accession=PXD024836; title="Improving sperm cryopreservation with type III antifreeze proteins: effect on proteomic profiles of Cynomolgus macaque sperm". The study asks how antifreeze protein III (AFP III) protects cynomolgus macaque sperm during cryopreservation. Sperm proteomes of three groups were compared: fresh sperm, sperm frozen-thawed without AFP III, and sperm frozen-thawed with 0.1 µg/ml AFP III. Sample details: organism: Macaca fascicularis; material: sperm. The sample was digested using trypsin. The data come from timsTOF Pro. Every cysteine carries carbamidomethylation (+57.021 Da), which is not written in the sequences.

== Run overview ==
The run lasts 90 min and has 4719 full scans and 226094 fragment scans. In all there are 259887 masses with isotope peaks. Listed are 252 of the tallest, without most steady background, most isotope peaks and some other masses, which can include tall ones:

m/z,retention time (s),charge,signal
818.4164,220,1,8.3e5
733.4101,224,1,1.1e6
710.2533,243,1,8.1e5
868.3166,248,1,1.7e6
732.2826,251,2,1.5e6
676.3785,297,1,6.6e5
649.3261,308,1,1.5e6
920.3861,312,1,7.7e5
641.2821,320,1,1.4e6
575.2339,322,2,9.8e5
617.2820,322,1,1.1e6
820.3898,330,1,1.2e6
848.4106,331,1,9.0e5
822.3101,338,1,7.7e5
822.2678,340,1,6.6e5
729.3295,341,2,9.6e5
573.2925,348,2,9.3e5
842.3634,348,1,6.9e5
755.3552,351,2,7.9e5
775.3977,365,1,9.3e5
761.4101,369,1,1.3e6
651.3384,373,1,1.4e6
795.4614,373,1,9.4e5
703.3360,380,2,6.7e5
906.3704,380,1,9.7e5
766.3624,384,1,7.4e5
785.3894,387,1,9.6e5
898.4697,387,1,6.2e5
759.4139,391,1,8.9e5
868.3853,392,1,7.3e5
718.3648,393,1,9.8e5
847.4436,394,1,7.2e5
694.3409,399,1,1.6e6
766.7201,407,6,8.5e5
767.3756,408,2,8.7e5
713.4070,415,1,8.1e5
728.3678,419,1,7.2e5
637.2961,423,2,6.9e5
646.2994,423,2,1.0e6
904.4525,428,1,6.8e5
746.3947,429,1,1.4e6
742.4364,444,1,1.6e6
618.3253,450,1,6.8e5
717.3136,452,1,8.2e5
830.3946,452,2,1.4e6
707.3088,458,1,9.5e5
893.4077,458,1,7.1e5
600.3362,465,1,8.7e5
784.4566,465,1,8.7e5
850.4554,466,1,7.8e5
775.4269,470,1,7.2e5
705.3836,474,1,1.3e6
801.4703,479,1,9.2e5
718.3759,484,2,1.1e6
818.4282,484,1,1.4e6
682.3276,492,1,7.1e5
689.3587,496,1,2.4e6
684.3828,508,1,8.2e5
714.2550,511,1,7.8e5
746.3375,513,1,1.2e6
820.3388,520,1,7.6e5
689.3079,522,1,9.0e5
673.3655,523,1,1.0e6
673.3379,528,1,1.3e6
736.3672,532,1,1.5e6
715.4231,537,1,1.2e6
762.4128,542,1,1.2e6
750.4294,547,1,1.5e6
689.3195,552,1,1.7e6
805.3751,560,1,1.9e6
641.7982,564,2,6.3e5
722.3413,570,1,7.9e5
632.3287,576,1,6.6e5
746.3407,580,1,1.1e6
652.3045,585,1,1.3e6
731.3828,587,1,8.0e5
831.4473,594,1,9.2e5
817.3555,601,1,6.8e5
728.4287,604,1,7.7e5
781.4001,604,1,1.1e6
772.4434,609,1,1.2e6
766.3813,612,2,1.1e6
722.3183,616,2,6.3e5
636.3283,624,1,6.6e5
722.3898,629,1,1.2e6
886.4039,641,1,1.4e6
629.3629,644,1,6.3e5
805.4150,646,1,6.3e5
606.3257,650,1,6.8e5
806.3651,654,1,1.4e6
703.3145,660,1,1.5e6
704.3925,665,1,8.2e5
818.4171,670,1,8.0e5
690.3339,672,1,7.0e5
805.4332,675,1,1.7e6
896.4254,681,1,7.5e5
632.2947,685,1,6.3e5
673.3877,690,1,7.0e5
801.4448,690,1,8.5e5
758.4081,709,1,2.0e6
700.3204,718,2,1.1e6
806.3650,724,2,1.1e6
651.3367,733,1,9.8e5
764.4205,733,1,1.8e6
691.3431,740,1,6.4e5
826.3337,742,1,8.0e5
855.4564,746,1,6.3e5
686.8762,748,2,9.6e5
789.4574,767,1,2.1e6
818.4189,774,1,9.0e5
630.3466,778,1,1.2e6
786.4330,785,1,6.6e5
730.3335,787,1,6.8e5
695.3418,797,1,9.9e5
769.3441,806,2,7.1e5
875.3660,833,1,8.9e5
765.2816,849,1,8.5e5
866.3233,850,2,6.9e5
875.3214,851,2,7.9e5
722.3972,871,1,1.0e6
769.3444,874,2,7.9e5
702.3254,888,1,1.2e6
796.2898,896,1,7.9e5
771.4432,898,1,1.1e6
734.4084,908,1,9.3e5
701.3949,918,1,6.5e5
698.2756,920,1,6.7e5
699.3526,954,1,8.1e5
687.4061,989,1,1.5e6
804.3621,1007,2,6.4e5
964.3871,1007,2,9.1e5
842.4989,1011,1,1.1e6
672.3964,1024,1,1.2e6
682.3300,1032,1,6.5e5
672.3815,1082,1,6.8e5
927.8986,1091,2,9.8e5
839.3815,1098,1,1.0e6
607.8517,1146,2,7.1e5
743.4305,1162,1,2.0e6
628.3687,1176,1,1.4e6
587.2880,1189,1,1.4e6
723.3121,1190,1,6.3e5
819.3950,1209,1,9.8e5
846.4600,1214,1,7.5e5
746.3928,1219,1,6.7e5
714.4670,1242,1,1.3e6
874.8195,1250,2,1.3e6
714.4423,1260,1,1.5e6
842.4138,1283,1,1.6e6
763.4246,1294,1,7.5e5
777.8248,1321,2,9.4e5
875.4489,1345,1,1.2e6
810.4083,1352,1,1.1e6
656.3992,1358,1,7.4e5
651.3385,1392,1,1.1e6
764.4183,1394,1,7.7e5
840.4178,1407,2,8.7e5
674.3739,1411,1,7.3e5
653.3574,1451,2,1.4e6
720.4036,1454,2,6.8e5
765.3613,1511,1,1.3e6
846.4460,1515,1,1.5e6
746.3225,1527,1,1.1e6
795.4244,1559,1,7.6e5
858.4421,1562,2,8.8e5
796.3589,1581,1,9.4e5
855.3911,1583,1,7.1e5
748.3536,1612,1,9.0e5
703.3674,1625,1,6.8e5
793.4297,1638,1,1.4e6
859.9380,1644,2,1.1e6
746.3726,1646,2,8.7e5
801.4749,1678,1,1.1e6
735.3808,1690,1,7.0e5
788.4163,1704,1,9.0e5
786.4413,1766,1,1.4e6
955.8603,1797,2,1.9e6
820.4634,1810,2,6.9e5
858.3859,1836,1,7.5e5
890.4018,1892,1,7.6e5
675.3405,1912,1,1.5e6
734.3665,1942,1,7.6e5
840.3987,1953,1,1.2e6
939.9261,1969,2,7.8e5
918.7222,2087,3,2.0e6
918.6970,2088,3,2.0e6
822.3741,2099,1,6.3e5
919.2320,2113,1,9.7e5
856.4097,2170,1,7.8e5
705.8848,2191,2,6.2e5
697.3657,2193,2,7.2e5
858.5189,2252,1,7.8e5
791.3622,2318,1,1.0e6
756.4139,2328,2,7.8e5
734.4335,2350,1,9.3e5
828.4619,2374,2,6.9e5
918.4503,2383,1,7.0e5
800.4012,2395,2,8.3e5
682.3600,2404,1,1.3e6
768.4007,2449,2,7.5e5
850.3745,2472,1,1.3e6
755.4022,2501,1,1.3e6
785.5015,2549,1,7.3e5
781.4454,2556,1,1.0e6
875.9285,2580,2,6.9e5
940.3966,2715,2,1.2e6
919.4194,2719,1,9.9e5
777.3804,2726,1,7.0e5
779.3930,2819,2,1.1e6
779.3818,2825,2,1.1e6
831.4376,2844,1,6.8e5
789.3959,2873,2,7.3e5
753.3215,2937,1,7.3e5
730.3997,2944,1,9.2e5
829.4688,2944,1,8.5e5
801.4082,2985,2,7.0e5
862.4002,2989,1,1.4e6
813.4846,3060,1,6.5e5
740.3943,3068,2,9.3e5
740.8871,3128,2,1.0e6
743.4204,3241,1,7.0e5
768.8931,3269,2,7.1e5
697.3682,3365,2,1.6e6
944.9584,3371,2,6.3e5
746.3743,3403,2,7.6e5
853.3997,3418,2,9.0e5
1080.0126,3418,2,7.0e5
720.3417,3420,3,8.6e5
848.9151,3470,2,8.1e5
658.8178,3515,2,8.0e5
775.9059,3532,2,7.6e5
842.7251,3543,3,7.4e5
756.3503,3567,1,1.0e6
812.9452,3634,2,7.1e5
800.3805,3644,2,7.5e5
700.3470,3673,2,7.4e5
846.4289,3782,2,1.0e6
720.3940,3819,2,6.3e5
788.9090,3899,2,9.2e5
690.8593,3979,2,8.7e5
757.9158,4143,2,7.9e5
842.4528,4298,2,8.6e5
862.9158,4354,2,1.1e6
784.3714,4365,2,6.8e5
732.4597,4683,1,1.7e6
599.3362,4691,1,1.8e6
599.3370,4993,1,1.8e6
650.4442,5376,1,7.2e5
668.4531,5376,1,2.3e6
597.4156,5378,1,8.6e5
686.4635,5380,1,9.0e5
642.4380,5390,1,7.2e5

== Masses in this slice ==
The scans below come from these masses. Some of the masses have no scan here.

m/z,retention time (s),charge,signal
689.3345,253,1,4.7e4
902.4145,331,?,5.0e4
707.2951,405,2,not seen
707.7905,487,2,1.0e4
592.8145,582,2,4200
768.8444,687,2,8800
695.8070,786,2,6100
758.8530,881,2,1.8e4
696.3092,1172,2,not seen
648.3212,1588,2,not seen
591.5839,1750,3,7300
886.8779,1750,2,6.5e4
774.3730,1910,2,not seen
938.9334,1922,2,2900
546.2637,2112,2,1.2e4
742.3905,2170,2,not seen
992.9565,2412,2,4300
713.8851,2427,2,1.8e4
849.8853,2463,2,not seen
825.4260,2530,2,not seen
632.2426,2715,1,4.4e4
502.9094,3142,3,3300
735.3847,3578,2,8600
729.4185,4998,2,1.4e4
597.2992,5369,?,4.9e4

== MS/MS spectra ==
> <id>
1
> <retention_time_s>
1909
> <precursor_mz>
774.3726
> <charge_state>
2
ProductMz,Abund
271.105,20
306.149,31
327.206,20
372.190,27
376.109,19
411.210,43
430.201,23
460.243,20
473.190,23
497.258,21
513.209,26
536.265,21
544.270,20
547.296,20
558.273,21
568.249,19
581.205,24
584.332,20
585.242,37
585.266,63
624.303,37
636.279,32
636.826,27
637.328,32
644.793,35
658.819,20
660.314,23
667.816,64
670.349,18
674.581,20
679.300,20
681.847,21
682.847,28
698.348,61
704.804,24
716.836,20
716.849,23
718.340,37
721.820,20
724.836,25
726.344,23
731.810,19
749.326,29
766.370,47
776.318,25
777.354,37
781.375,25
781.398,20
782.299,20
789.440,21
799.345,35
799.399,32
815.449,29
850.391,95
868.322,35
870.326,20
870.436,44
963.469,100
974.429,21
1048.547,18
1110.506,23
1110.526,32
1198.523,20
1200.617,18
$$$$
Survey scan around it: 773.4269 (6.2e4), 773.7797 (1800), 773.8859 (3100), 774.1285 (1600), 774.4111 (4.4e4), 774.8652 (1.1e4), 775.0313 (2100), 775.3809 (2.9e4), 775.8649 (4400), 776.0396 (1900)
Ions assigned:
- 850.391: y(7)
- 963.469: y(8)
- 624.303: y(10)++
- 667.816: y(11)++
- 724.836: y(12)++
- 585.266: b(5)
- 698.348: b(6)
- 799.399: b(7)
- 870.436: b(8)
- 658.819: y(11)-H2O++
- 568.249: b(5)-NH3
- 781.398: b(7)-H2O
- 1110.526: b(10)-H2O
Sequence: VNSHFITAEECLK
How sure: 0.99
Other candidates: none found

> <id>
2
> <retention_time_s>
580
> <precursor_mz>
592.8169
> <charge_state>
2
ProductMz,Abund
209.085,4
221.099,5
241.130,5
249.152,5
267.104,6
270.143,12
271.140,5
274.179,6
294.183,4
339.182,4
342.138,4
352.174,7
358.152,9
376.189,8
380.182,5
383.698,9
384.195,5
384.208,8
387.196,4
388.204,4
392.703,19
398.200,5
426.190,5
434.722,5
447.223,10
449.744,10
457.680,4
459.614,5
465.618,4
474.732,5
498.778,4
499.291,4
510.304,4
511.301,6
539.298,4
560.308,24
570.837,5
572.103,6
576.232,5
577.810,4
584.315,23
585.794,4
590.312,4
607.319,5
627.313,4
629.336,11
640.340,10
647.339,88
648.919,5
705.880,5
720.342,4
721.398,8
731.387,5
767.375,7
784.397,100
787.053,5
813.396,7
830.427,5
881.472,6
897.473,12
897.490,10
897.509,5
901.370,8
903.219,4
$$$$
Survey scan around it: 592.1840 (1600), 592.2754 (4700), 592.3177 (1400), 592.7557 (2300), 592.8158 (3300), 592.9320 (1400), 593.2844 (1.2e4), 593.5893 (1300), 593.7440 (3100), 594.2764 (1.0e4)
Ions assigned:
- 376.189: y(3)
- 447.223: y(4)
- 560.308: y(5)
- 647.339: y(6)
- 784.397: y(7)
- 392.703: y(7)++
- 897.473: y(8)
- 498.778: y(9)++
- 629.336: y(6)-H2O
- 767.375: y(7)-NH3
- 383.698: y(7)-H2O++
- 270.143: b(3)-H2O
Sequence: TSVLHSLASNR
How sure: 0.99
Other candidates: none found

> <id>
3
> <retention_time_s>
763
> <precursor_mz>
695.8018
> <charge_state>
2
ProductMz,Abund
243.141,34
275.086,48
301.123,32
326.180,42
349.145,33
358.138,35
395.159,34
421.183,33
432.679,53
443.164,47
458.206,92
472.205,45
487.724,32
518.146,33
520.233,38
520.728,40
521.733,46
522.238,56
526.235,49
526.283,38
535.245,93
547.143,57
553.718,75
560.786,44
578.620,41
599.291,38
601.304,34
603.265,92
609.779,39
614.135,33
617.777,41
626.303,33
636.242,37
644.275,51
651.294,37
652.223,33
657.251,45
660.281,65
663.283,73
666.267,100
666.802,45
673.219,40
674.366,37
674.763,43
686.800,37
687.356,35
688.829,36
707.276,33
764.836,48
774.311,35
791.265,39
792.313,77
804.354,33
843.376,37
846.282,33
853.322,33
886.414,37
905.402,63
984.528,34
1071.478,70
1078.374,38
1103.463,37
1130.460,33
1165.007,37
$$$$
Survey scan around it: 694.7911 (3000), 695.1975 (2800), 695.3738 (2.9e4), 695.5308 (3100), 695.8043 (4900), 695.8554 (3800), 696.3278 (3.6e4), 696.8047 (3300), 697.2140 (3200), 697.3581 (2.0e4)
Ions assigned:
- 421.183: y(3)
- 663.283: y(6)
- 792.313: y(7)
- 905.402: y(8)
- 521.733: y(9)++
- 603.265: y(10)++
- 660.281: y(11)++
- 349.145: b(3)
- 599.291: b(5)
- 1130.460: b(10)
- 243.141: y(2)-H2O
- 774.311: y(7)-H2O
- 651.294: y(11)-H2O++
- 686.800: p-H2O++
- 522.238: y(9)++ isotope
Sequence: ANYHLENAGCNK
How sure: 0.99
Other candidates: none found

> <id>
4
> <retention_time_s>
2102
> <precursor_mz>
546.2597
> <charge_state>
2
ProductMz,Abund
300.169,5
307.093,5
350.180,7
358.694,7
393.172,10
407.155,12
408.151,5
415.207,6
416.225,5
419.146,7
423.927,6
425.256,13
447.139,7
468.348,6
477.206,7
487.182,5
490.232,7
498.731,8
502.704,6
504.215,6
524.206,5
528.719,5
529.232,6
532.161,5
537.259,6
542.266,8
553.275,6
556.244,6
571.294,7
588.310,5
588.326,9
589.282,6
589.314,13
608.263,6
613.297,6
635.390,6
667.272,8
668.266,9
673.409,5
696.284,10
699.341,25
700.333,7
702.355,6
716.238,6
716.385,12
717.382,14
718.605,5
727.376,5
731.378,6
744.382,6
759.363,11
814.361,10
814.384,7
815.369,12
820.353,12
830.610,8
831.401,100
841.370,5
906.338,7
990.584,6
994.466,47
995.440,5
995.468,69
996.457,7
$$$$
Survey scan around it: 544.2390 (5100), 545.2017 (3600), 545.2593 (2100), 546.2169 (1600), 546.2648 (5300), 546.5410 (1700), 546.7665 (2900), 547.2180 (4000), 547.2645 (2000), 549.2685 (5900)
Ions assigned:
- 425.256: y(3)
- 588.326: y(4)
- 716.385: y(5)
- 358.694: y(5)++
- 831.401: y(6)
- 994.466: y(7)
- 504.215: b(4)
- 667.272: b(5)
- 571.294: y(4)-NH3
- 350.180: y(5)-NH3++
- 814.384: y(6)-NH3
- 487.182: b(4)-NH3
- 537.259: p-H2O++
- 407.155: int. YDQ
Sequence: PYDQYLHR
How sure: 0.98
Other candidates: none found

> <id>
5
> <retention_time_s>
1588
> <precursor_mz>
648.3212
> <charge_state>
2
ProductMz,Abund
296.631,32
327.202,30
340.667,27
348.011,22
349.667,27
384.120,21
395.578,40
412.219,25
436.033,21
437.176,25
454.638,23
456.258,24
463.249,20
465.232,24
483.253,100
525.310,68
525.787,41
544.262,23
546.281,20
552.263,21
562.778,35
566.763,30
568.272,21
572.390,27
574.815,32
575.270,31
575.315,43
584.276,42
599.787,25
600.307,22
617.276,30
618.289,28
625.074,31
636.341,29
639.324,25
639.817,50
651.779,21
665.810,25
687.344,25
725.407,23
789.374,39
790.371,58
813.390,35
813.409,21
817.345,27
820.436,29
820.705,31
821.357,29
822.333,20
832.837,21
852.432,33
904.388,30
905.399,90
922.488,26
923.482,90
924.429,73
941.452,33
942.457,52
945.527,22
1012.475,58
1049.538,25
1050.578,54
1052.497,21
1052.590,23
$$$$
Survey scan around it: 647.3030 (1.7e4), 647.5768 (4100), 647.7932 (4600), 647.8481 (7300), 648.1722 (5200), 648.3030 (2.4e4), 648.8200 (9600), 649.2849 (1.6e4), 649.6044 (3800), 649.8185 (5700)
Ions assigned:
- 525.310: y(4)
- 813.390: y(6)
- 941.452: y(7)
- 483.253: b(5)
- 1012.475: b(9)
- 575.270: b(10)++
- 636.341: y(5)-NH3
- 924.429: y(7)-NH3
- 562.778: y(9)-NH3++
- 566.763: b(10)-NH3++
- 639.324: p-H2O++
- 639.817: p-NH3++
Sequence: PGSLQCQLQHK
How sure: 0.99
Other candidates: none found

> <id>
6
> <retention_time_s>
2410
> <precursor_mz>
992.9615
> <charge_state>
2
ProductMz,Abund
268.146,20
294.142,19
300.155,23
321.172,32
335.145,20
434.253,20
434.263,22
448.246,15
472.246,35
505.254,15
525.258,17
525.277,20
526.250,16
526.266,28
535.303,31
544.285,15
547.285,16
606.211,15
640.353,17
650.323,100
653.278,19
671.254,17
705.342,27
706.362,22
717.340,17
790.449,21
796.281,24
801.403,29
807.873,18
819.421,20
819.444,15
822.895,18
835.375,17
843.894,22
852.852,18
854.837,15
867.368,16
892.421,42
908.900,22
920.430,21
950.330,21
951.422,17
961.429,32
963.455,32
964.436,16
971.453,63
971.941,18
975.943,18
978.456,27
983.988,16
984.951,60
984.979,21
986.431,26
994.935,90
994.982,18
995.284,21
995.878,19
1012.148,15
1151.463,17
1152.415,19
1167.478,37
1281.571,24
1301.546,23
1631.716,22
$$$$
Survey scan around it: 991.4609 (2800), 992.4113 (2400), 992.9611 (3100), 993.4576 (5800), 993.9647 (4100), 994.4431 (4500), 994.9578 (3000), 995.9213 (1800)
Ions assigned:
- 321.172: y(3)
- 434.263: y(4)
- 535.303: y(5)
- 650.323: y(6)
- 892.421: y(8)
- 1167.478: y(10)
- 807.873: y(13)++
- 300.155: b(3)
- 705.342: b(6)
- 978.456: b(8)
- 525.258: b(5)-NH3
- 801.403: b(7)-NH3
- 961.429: b(8)-NH3
- 867.368: b(15)-H2O++
- 448.246: int. K(carb)YI
Sequence: ADLAK(carb)YICDNQDTISSK
How sure: 0.90
Other candidates: none found

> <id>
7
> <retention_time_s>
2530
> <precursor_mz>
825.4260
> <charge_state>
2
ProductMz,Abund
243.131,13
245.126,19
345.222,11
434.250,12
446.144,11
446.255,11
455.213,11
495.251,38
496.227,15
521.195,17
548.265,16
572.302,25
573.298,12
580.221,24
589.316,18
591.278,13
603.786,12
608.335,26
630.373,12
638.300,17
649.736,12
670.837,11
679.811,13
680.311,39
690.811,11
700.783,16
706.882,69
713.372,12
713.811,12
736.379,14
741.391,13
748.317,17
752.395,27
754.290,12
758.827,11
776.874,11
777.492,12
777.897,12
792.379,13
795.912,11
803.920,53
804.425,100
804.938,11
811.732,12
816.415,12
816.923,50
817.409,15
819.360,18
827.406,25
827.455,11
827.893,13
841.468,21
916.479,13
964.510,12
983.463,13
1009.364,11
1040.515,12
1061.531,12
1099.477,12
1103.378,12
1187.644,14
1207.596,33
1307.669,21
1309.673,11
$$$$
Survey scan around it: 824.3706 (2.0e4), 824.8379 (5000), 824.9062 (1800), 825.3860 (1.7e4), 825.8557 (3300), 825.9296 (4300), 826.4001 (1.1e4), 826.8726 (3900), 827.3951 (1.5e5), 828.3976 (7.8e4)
Ions assigned:
- 495.251: y(5)
- 608.335: y(6)
- 964.510: y(9)
- 1207.596: y(11)
- 245.126: b(2)
- 572.302: b(5)
- 1061.531: y(10)-NH3
- 816.415: p-H2O++
- 816.923: p-NH3++
Sequence: FPVVENGK(carb)QISGFGK
How sure: 0.90
Other candidates: none found

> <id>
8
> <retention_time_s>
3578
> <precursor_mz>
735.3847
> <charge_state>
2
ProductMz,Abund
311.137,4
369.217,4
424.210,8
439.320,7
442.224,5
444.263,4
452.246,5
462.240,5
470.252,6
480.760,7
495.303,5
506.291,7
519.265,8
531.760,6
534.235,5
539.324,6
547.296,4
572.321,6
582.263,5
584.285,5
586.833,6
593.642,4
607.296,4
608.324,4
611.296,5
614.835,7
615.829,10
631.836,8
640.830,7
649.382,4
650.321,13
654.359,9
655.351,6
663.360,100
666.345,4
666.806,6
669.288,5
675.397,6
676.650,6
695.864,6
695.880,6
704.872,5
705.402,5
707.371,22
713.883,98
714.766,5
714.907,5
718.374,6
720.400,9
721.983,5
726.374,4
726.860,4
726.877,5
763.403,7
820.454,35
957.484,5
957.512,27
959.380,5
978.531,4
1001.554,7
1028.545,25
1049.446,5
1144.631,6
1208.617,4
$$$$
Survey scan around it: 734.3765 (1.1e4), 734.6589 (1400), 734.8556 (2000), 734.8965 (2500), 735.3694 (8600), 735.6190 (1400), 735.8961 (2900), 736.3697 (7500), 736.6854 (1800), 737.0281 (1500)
Ions assigned:
- 707.371: y(6)
- 820.454: y(7)
- 957.512: y(8)
- 1028.545: y(9)
- 614.835: y(11)++
- 663.360: y(12)++
- 442.224: b(4)
- 650.321: b(6)
- 763.403: b(7)
- 470.252: y(8)-H2O++
- 654.359: y(12)-H2O++
- 726.877: p-NH3++
Sequence: (carb)-TPSLAHLVTCLSK
How sure: 0.85
Other candidates: none found

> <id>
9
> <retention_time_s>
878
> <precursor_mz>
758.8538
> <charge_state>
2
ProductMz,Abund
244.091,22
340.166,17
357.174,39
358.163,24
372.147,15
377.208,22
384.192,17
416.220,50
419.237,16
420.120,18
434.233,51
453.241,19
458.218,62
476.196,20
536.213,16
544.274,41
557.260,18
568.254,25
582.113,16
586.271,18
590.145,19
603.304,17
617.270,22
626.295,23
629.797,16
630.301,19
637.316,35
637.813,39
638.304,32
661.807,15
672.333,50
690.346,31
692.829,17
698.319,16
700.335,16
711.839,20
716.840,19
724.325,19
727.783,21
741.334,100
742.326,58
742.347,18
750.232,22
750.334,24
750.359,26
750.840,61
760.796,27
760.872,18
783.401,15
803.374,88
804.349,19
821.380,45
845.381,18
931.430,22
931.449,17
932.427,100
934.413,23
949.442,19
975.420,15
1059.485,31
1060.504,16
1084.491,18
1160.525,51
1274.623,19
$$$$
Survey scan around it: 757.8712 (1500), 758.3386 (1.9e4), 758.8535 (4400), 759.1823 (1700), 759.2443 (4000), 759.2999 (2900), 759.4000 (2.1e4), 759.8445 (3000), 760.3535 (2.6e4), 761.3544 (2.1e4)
Ions assigned: -
Sequence: no confident match

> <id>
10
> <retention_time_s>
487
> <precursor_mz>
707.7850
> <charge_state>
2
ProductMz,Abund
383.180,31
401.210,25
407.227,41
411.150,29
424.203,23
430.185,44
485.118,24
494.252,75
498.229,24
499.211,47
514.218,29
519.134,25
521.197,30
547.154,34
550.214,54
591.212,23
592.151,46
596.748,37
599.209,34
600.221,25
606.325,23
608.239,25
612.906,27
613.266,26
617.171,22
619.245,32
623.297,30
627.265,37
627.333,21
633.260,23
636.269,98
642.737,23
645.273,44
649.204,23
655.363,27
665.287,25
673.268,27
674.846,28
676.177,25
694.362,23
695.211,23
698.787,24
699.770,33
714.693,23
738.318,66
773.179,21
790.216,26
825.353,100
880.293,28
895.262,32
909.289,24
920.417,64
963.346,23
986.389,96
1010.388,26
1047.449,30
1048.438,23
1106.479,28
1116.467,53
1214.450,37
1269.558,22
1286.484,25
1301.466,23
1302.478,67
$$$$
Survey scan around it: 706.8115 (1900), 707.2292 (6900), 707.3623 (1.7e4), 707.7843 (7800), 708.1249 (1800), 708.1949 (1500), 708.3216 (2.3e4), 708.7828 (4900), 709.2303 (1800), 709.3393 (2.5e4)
Ions assigned:
- 407.227: y(3)
- 494.252: y(4)
- 623.297: y(5)
- 738.318: y(6)
- 825.353: y(7)
- 550.214: y(9)++
- 1214.450: y(10)
- 1301.466: y(11)
- 430.185: b(4)
- 599.209: y(10)-NH3++
- 642.737: y(11)-NH3++
- 698.787: p-H2O++
Sequence: LSN(deam)NCSDESPYK
How sure: 0.75
Other candidates: LSNN(deam)CSDESPYK (confidence 0.20)

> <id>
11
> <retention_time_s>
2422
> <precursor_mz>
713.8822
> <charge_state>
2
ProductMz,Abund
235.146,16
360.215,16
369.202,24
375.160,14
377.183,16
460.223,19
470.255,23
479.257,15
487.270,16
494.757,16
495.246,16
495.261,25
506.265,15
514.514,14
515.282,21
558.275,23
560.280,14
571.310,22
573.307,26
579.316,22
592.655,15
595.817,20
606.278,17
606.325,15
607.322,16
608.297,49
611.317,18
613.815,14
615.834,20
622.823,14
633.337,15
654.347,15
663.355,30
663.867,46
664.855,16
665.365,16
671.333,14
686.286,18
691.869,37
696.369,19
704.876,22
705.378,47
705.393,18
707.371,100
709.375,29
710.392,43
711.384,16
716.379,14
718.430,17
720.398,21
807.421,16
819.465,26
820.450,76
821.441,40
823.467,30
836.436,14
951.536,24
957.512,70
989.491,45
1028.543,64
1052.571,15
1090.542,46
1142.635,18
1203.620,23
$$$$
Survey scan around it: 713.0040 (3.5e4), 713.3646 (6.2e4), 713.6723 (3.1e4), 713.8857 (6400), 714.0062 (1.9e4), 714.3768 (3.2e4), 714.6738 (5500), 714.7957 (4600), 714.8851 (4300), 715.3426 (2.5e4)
Relative to scan 8, this peptide measures about 43.00 Da lighter. The peaks in common include scan 8's y(6), y(7), y(8), y(9) and y(12)++. Moved by the same mass: that scan's b(6) to 607.322, b(7) to 720.398.
Ions assigned:
- 608.297: y(5)
- 707.371: y(6)
- 820.450: y(7)
- 957.512: y(8)
- 479.257: y(8)++
- 1028.543: y(9)
- 571.310: y(10)++
- 663.355: y(12)++
- 470.255: b(5)
- 607.322: b(6)
- 720.398: b(7)
- 819.465: b(8)
- 506.265: y(9)-NH3++
- 606.325: y(11)-NH3++
- 654.347: y(12)-H2O++
- 579.316: a(6)
- 704.876: p-H2O++
- 705.378: p-NH3++
Sequence: TPSLAHLVTCLSK
How sure: 0.99
Other candidates: none found

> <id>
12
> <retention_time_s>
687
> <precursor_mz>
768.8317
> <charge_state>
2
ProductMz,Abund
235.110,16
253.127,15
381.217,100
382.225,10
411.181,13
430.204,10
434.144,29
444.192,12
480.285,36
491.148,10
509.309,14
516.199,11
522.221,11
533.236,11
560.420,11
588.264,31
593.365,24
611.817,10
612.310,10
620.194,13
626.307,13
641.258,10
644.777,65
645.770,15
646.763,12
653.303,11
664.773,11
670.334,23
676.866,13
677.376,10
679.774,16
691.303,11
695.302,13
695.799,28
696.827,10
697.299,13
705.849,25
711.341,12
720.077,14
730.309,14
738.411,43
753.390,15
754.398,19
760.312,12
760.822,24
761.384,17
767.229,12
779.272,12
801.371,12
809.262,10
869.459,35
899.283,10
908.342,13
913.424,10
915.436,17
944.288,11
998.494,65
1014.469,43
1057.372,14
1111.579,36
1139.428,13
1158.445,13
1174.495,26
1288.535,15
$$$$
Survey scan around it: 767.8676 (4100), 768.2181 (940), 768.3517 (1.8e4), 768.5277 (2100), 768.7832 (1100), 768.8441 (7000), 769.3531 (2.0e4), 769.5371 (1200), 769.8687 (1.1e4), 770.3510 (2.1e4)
Ions assigned:
- 253.127: y(2)
- 381.217: y(3)
- 480.285: y(4)
- 593.365: y(5)
- 753.390: y(6)
- 913.424: y(7)
- 1014.469: y(8)
- 1174.495: y(9)
- 1288.535: y(10)
- 644.777: y(10)++
- 695.302: y(11)++
- 944.288: b(7)
- 1057.372: b(8)
- 691.303: b(11)++
- 767.229: b(6)-NH3
- 1139.428: b(9)-NH3
- 760.312: p-NH3++
- 434.144: int. CCI
Sequence: FTNCTCCIVKPH
How sure: 0.99
Other candidates: none found

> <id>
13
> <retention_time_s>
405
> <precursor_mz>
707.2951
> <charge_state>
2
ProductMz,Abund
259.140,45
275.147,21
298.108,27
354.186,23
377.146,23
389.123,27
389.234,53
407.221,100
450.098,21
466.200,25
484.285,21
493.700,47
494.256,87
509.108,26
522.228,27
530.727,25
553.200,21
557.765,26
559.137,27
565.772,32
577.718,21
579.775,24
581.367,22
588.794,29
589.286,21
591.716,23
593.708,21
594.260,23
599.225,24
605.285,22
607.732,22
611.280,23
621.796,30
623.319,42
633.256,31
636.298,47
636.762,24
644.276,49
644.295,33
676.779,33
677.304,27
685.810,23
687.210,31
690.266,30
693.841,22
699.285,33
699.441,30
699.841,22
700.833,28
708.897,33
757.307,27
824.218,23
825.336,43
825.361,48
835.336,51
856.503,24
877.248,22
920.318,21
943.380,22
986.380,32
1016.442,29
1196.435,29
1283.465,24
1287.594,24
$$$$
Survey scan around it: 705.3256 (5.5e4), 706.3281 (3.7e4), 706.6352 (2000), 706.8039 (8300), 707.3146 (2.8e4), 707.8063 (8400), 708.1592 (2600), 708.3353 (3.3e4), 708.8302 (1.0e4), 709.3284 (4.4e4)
Ions assigned:
- 407.221: y(3)
- 494.256: y(4)
- 825.361: y(7)
- 605.285: y(5)-H2O
- 1196.435: y(10)-NH3
- 1283.465: y(11)-NH3
Sequence: LSNNCSDESPYK
How sure: 0.90
Other candidates: none found

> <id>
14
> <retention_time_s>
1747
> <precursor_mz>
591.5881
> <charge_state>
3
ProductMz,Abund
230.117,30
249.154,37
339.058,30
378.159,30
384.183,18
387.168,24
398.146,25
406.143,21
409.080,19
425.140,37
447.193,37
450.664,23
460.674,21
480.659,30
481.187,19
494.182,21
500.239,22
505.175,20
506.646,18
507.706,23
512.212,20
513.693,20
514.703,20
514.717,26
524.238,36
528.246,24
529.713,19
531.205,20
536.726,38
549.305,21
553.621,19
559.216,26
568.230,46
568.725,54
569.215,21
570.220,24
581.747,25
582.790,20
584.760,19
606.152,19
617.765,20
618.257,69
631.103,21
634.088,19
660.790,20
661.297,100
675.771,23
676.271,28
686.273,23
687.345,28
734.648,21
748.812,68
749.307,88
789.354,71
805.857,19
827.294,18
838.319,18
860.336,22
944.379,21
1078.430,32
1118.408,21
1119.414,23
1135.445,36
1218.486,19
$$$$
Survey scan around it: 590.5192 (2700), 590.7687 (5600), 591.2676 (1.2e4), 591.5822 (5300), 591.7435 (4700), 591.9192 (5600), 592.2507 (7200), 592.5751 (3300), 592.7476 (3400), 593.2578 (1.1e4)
Ions assigned:
- 524.238: y(4)
- 661.297: y(5)
- 789.354: y(6)
- 1078.430: y(8)
- 1135.445: y(9)
- 568.230: y(9)++
- 617.765: y(10)++
- 748.812: y(12)++
- 531.205: y(8)-NH3++
- 1118.408: y(9)-NH3
- 559.216: y(9)-H2O++
- 249.154: a(2)
- 749.307: y(12)++ isotope
- 1119.414: y(9)-NH3 isotope
Sequence: YIFDVGCEQHGEYR
How sure: 0.99
Other candidates: none found

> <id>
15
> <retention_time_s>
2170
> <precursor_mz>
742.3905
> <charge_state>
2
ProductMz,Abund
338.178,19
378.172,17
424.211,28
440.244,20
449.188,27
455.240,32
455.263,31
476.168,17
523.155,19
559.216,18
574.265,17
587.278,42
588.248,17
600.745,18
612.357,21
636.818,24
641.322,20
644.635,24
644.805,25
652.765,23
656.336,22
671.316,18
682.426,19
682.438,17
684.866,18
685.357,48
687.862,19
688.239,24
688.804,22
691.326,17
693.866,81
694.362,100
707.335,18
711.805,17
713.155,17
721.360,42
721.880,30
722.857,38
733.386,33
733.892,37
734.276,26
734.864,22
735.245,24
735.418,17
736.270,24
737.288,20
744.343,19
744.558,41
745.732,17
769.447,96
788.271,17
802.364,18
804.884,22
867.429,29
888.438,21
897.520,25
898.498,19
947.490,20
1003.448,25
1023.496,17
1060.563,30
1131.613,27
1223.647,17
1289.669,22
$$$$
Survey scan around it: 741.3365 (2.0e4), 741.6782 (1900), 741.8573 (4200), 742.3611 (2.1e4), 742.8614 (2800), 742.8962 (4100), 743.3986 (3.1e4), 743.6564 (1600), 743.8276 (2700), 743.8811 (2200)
Ions assigned:
- 682.426: y(6)
- 769.447: y(7)
- 897.520: y(8)
- 1060.563: y(9)
- 1131.613: y(10)
- 1289.669: y(12)
- 693.866: y(13)++
- 424.211: b(5)
- 587.278: b(6)
- 802.364: b(8)
- 455.263: y(4)-NH3
- 440.244: y(8)-H2O++
- 636.818: y(12)-NH3++
- 684.866: y(13)-H2O++
- 685.357: y(13)-NH3++
- 733.386: p-H2O++
- 733.892: p-NH3++
- 694.362: y(13)++ isotope
Sequence: PPGTAYQSPLPLSR
How sure: 0.99
Other candidates: none found

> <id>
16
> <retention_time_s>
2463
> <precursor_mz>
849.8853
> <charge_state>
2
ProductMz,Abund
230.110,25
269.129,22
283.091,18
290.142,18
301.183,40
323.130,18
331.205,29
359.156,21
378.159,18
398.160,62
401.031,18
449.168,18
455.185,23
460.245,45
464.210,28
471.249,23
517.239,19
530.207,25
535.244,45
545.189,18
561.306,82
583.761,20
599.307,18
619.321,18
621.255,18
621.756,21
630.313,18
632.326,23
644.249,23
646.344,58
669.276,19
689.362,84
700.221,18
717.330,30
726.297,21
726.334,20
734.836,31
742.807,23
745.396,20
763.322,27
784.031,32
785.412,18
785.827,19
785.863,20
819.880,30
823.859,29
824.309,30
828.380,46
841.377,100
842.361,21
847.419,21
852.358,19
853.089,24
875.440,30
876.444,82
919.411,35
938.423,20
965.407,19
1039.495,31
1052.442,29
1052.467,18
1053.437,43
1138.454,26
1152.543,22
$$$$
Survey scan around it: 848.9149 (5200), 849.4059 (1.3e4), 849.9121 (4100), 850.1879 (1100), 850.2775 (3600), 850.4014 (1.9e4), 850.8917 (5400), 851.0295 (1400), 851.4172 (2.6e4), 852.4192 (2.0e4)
Ions assigned:
- 561.306: y(4)
- 689.362: y(5)
- 875.440: y(6)
- 1152.543: y(8)
- 734.836: y(11)++
- 359.156: b(3)
- 824.309: b(7)
- 1138.454: b(9)
- 301.183: y(2)-NH3
- 726.334: y(11)-NH3++
- 398.160: b(4)-H2O
- 841.377: p-NH3++
Sequence: ETQGMNYWQGWKK(carb)
How sure: 0.65
Other candidates: ETQGMNYWQGWK(carb)K (confidence 0.20)

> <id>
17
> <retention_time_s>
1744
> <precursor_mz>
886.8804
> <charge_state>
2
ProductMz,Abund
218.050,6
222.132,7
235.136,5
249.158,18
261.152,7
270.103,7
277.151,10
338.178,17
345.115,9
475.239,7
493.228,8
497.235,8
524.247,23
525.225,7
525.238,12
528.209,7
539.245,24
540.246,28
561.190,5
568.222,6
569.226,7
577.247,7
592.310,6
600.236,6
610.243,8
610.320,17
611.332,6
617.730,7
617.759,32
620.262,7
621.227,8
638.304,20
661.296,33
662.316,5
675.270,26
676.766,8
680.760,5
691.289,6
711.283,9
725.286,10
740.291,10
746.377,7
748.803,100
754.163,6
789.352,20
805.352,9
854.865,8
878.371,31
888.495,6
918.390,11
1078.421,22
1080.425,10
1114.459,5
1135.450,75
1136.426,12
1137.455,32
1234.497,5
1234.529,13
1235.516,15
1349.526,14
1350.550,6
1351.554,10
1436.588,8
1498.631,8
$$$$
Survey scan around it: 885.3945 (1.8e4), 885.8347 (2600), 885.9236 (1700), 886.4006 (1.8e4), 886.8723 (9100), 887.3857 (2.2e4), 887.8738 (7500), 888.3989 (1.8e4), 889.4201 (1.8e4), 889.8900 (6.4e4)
The same neutral mass as scan 14, at another charge and at about the same time. Shared peaks include scan 14's y(4), y(5), y(6), y(8), y(9), y(9)++, y(10)++ and y(12)++.
Ions assigned:
- 338.178: y(2)
- 524.247: y(4)
- 661.296: y(5)
- 789.352: y(6)
- 918.390: y(7)
- 1078.421: y(8)
- 1135.450: y(9)
- 568.222: y(9)++
- 1234.529: y(10)
- 617.759: y(10)++
- 1349.526: y(11)
- 675.270: y(11)++
- 748.803: y(12)++
- 805.352: y(13)++
- 277.151: b(2)
- 539.245: b(4)
- 638.304: b(5)
- 740.291: y(12)-NH3++
- 249.158: a(2)
- 878.371: p-NH3++
Sequence: YIFDVGCEQHGEYR
How sure: 0.99
Other candidates: none found

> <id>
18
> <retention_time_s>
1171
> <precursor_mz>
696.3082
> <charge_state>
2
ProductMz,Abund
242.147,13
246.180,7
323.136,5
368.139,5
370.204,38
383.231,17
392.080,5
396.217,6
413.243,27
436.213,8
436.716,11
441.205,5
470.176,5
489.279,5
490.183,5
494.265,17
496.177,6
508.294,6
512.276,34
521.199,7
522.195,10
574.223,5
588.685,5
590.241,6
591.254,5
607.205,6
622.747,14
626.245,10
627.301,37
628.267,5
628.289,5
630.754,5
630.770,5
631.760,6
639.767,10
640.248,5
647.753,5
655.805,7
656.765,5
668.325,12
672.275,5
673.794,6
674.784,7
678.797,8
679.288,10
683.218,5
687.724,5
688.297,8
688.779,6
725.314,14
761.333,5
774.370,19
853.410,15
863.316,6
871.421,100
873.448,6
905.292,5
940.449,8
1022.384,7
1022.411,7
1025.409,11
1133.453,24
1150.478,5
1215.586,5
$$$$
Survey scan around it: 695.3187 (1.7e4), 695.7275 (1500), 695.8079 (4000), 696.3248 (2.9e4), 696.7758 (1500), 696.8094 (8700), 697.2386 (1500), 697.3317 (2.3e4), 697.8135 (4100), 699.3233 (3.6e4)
Ions assigned: -
Sequence: unknown

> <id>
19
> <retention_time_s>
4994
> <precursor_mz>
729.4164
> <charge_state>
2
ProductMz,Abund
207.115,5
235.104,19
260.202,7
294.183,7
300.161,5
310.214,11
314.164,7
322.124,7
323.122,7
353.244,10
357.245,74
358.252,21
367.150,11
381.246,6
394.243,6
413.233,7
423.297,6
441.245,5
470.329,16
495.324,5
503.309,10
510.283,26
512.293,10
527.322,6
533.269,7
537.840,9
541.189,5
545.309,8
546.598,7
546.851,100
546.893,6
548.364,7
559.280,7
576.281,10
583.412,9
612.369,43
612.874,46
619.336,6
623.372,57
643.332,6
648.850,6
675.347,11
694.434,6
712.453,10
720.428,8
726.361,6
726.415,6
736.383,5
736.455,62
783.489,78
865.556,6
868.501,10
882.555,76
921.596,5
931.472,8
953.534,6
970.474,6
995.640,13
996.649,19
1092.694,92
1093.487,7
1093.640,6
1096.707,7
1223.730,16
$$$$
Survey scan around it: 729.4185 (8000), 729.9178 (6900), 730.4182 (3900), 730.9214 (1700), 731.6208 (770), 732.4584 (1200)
Ions assigned:
- 357.245: y(3)
- 470.329: y(4)
- 583.412: y(5)
- 712.453: y(6)
- 783.489: y(7)
- 882.555: y(8)
- 995.640: y(9)
- 1092.694: y(10)
- 546.851: y(10)++
- 1223.730: y(11)
- 612.369: y(11)++
- 235.104: b(2)
- 576.281: b(5)
- 675.347: b(6)
- 537.840: y(10)-H2O++
- 381.246: int. PIVA
- 413.233: int. IVAE
- 441.245: int. MPIV
- 510.283: int. PIVAE
- 623.372: int. PIVAEL
- 612.874: y(11)++ isotope
Sequence: SFMPIVAELIPLK
How sure: 0.99
Other candidates: none found

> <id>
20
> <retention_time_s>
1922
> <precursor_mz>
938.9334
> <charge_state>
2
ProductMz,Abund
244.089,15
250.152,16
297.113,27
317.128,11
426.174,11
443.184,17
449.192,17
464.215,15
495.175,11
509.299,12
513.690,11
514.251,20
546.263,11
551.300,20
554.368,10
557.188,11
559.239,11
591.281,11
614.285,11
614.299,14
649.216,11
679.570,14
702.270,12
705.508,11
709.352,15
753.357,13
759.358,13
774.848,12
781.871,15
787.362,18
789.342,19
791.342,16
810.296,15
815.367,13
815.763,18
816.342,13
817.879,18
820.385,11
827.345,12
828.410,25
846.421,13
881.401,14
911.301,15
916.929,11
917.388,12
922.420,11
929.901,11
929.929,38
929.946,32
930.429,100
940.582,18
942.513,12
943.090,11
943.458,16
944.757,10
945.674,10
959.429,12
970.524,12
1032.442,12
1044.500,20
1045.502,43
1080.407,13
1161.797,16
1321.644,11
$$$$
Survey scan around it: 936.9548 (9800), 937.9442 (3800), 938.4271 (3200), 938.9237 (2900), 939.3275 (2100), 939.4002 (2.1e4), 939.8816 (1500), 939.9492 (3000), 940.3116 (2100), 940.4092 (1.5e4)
Ions assigned:
- 614.299: y(5)
- 828.410: y(7)
- 1044.500: y(9)
- 753.357: y(13)++
- 781.871: y(14)++
- 244.089: b(2)
- 443.184: b(5)
- 709.352: y(6)-H2O
- 514.251: y(9)-NH3++
- 297.113: b(3)-H2O
- 702.270: b(7)-H2O
- 815.367: b(8)-H2O
- 816.342: b(8)-NH3
- 1032.442: b(10)-NH3
- 929.946: p-H2O++
- 930.429: p-NH3++
Sequence: ENAGANYLSETLTSHNR
How sure: 0.80
Other candidates: none found

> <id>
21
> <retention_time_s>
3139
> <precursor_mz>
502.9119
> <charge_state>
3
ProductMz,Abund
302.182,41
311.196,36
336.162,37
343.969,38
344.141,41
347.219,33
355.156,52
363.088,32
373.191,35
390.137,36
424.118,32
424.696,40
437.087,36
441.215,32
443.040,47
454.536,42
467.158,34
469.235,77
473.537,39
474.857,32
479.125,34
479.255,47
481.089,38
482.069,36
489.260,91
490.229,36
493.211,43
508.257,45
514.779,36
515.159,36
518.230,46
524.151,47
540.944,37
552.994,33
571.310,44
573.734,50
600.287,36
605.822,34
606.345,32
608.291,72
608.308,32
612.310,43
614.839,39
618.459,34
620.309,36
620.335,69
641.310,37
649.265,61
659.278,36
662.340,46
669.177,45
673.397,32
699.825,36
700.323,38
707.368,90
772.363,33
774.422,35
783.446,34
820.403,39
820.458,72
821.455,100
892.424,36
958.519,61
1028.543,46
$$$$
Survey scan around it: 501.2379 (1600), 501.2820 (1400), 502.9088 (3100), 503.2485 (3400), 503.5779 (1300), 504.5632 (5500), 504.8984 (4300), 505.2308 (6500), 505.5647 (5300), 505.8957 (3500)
Against scan 11, this peptide measures about 79.96 Da heavier. Shared peaks include that scan's y(5), y(6), y(7), y(8)++, y(9) and y(10)++.
Ions assigned:
- 347.219: y(3)
- 608.308: y(5)
- 707.368: y(6)
- 820.458: y(7)
- 479.255: y(8)++
- 1028.543: y(9)
- 514.779: y(9)++
- 571.310: y(10)++
- 614.839: y(11)++
- 344.141: b(6)++
- 490.229: y(4)-NH3
- 605.822: y(11)-H2O++
- 441.215: b(8)-H2O++
Sequence: T(ph)PSLAHLVTCLSK
How sure: 0.75
Other candidates: TPS(ph)LAHLVTCLSK (confidence 0.20)

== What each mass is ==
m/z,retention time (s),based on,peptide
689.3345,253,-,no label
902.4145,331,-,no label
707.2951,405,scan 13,LSNNCSDESPYK
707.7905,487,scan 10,LSN(deam)NCSDESPYK (site uncertain)
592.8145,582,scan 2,TSVLHSLASNR
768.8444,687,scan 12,FTNCTCCIVKPH
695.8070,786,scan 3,ANYHLENAGCNK
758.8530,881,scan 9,no label
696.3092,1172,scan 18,no label
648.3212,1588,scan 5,PGSLQCQLQHK
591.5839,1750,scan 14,YIFDVGCEQHGEYR
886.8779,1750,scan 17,YIFDVGCEQHGEYR
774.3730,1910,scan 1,VNSHFITAEECLK
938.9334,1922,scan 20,ENAGANYLSETLTSHNR (uncertain)
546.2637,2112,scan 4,PYDQYLHR
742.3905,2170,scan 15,PPGTAYQSPLPLSR
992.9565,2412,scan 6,ADLAK(carb)YICDNQDTISSK
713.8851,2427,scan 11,TPSLAHLVTCLSK
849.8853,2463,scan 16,ETQGMNYWQGWKK(carb) (site uncertain)
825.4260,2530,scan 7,FPVVENGK(carb)QISGFGK
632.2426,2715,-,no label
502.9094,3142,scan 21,T(ph)PSLAHLVTCLSK (site uncertain)
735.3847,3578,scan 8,(carb)-TPSLAHLVTCLSK
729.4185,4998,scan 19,SFMPIVAELIPLK
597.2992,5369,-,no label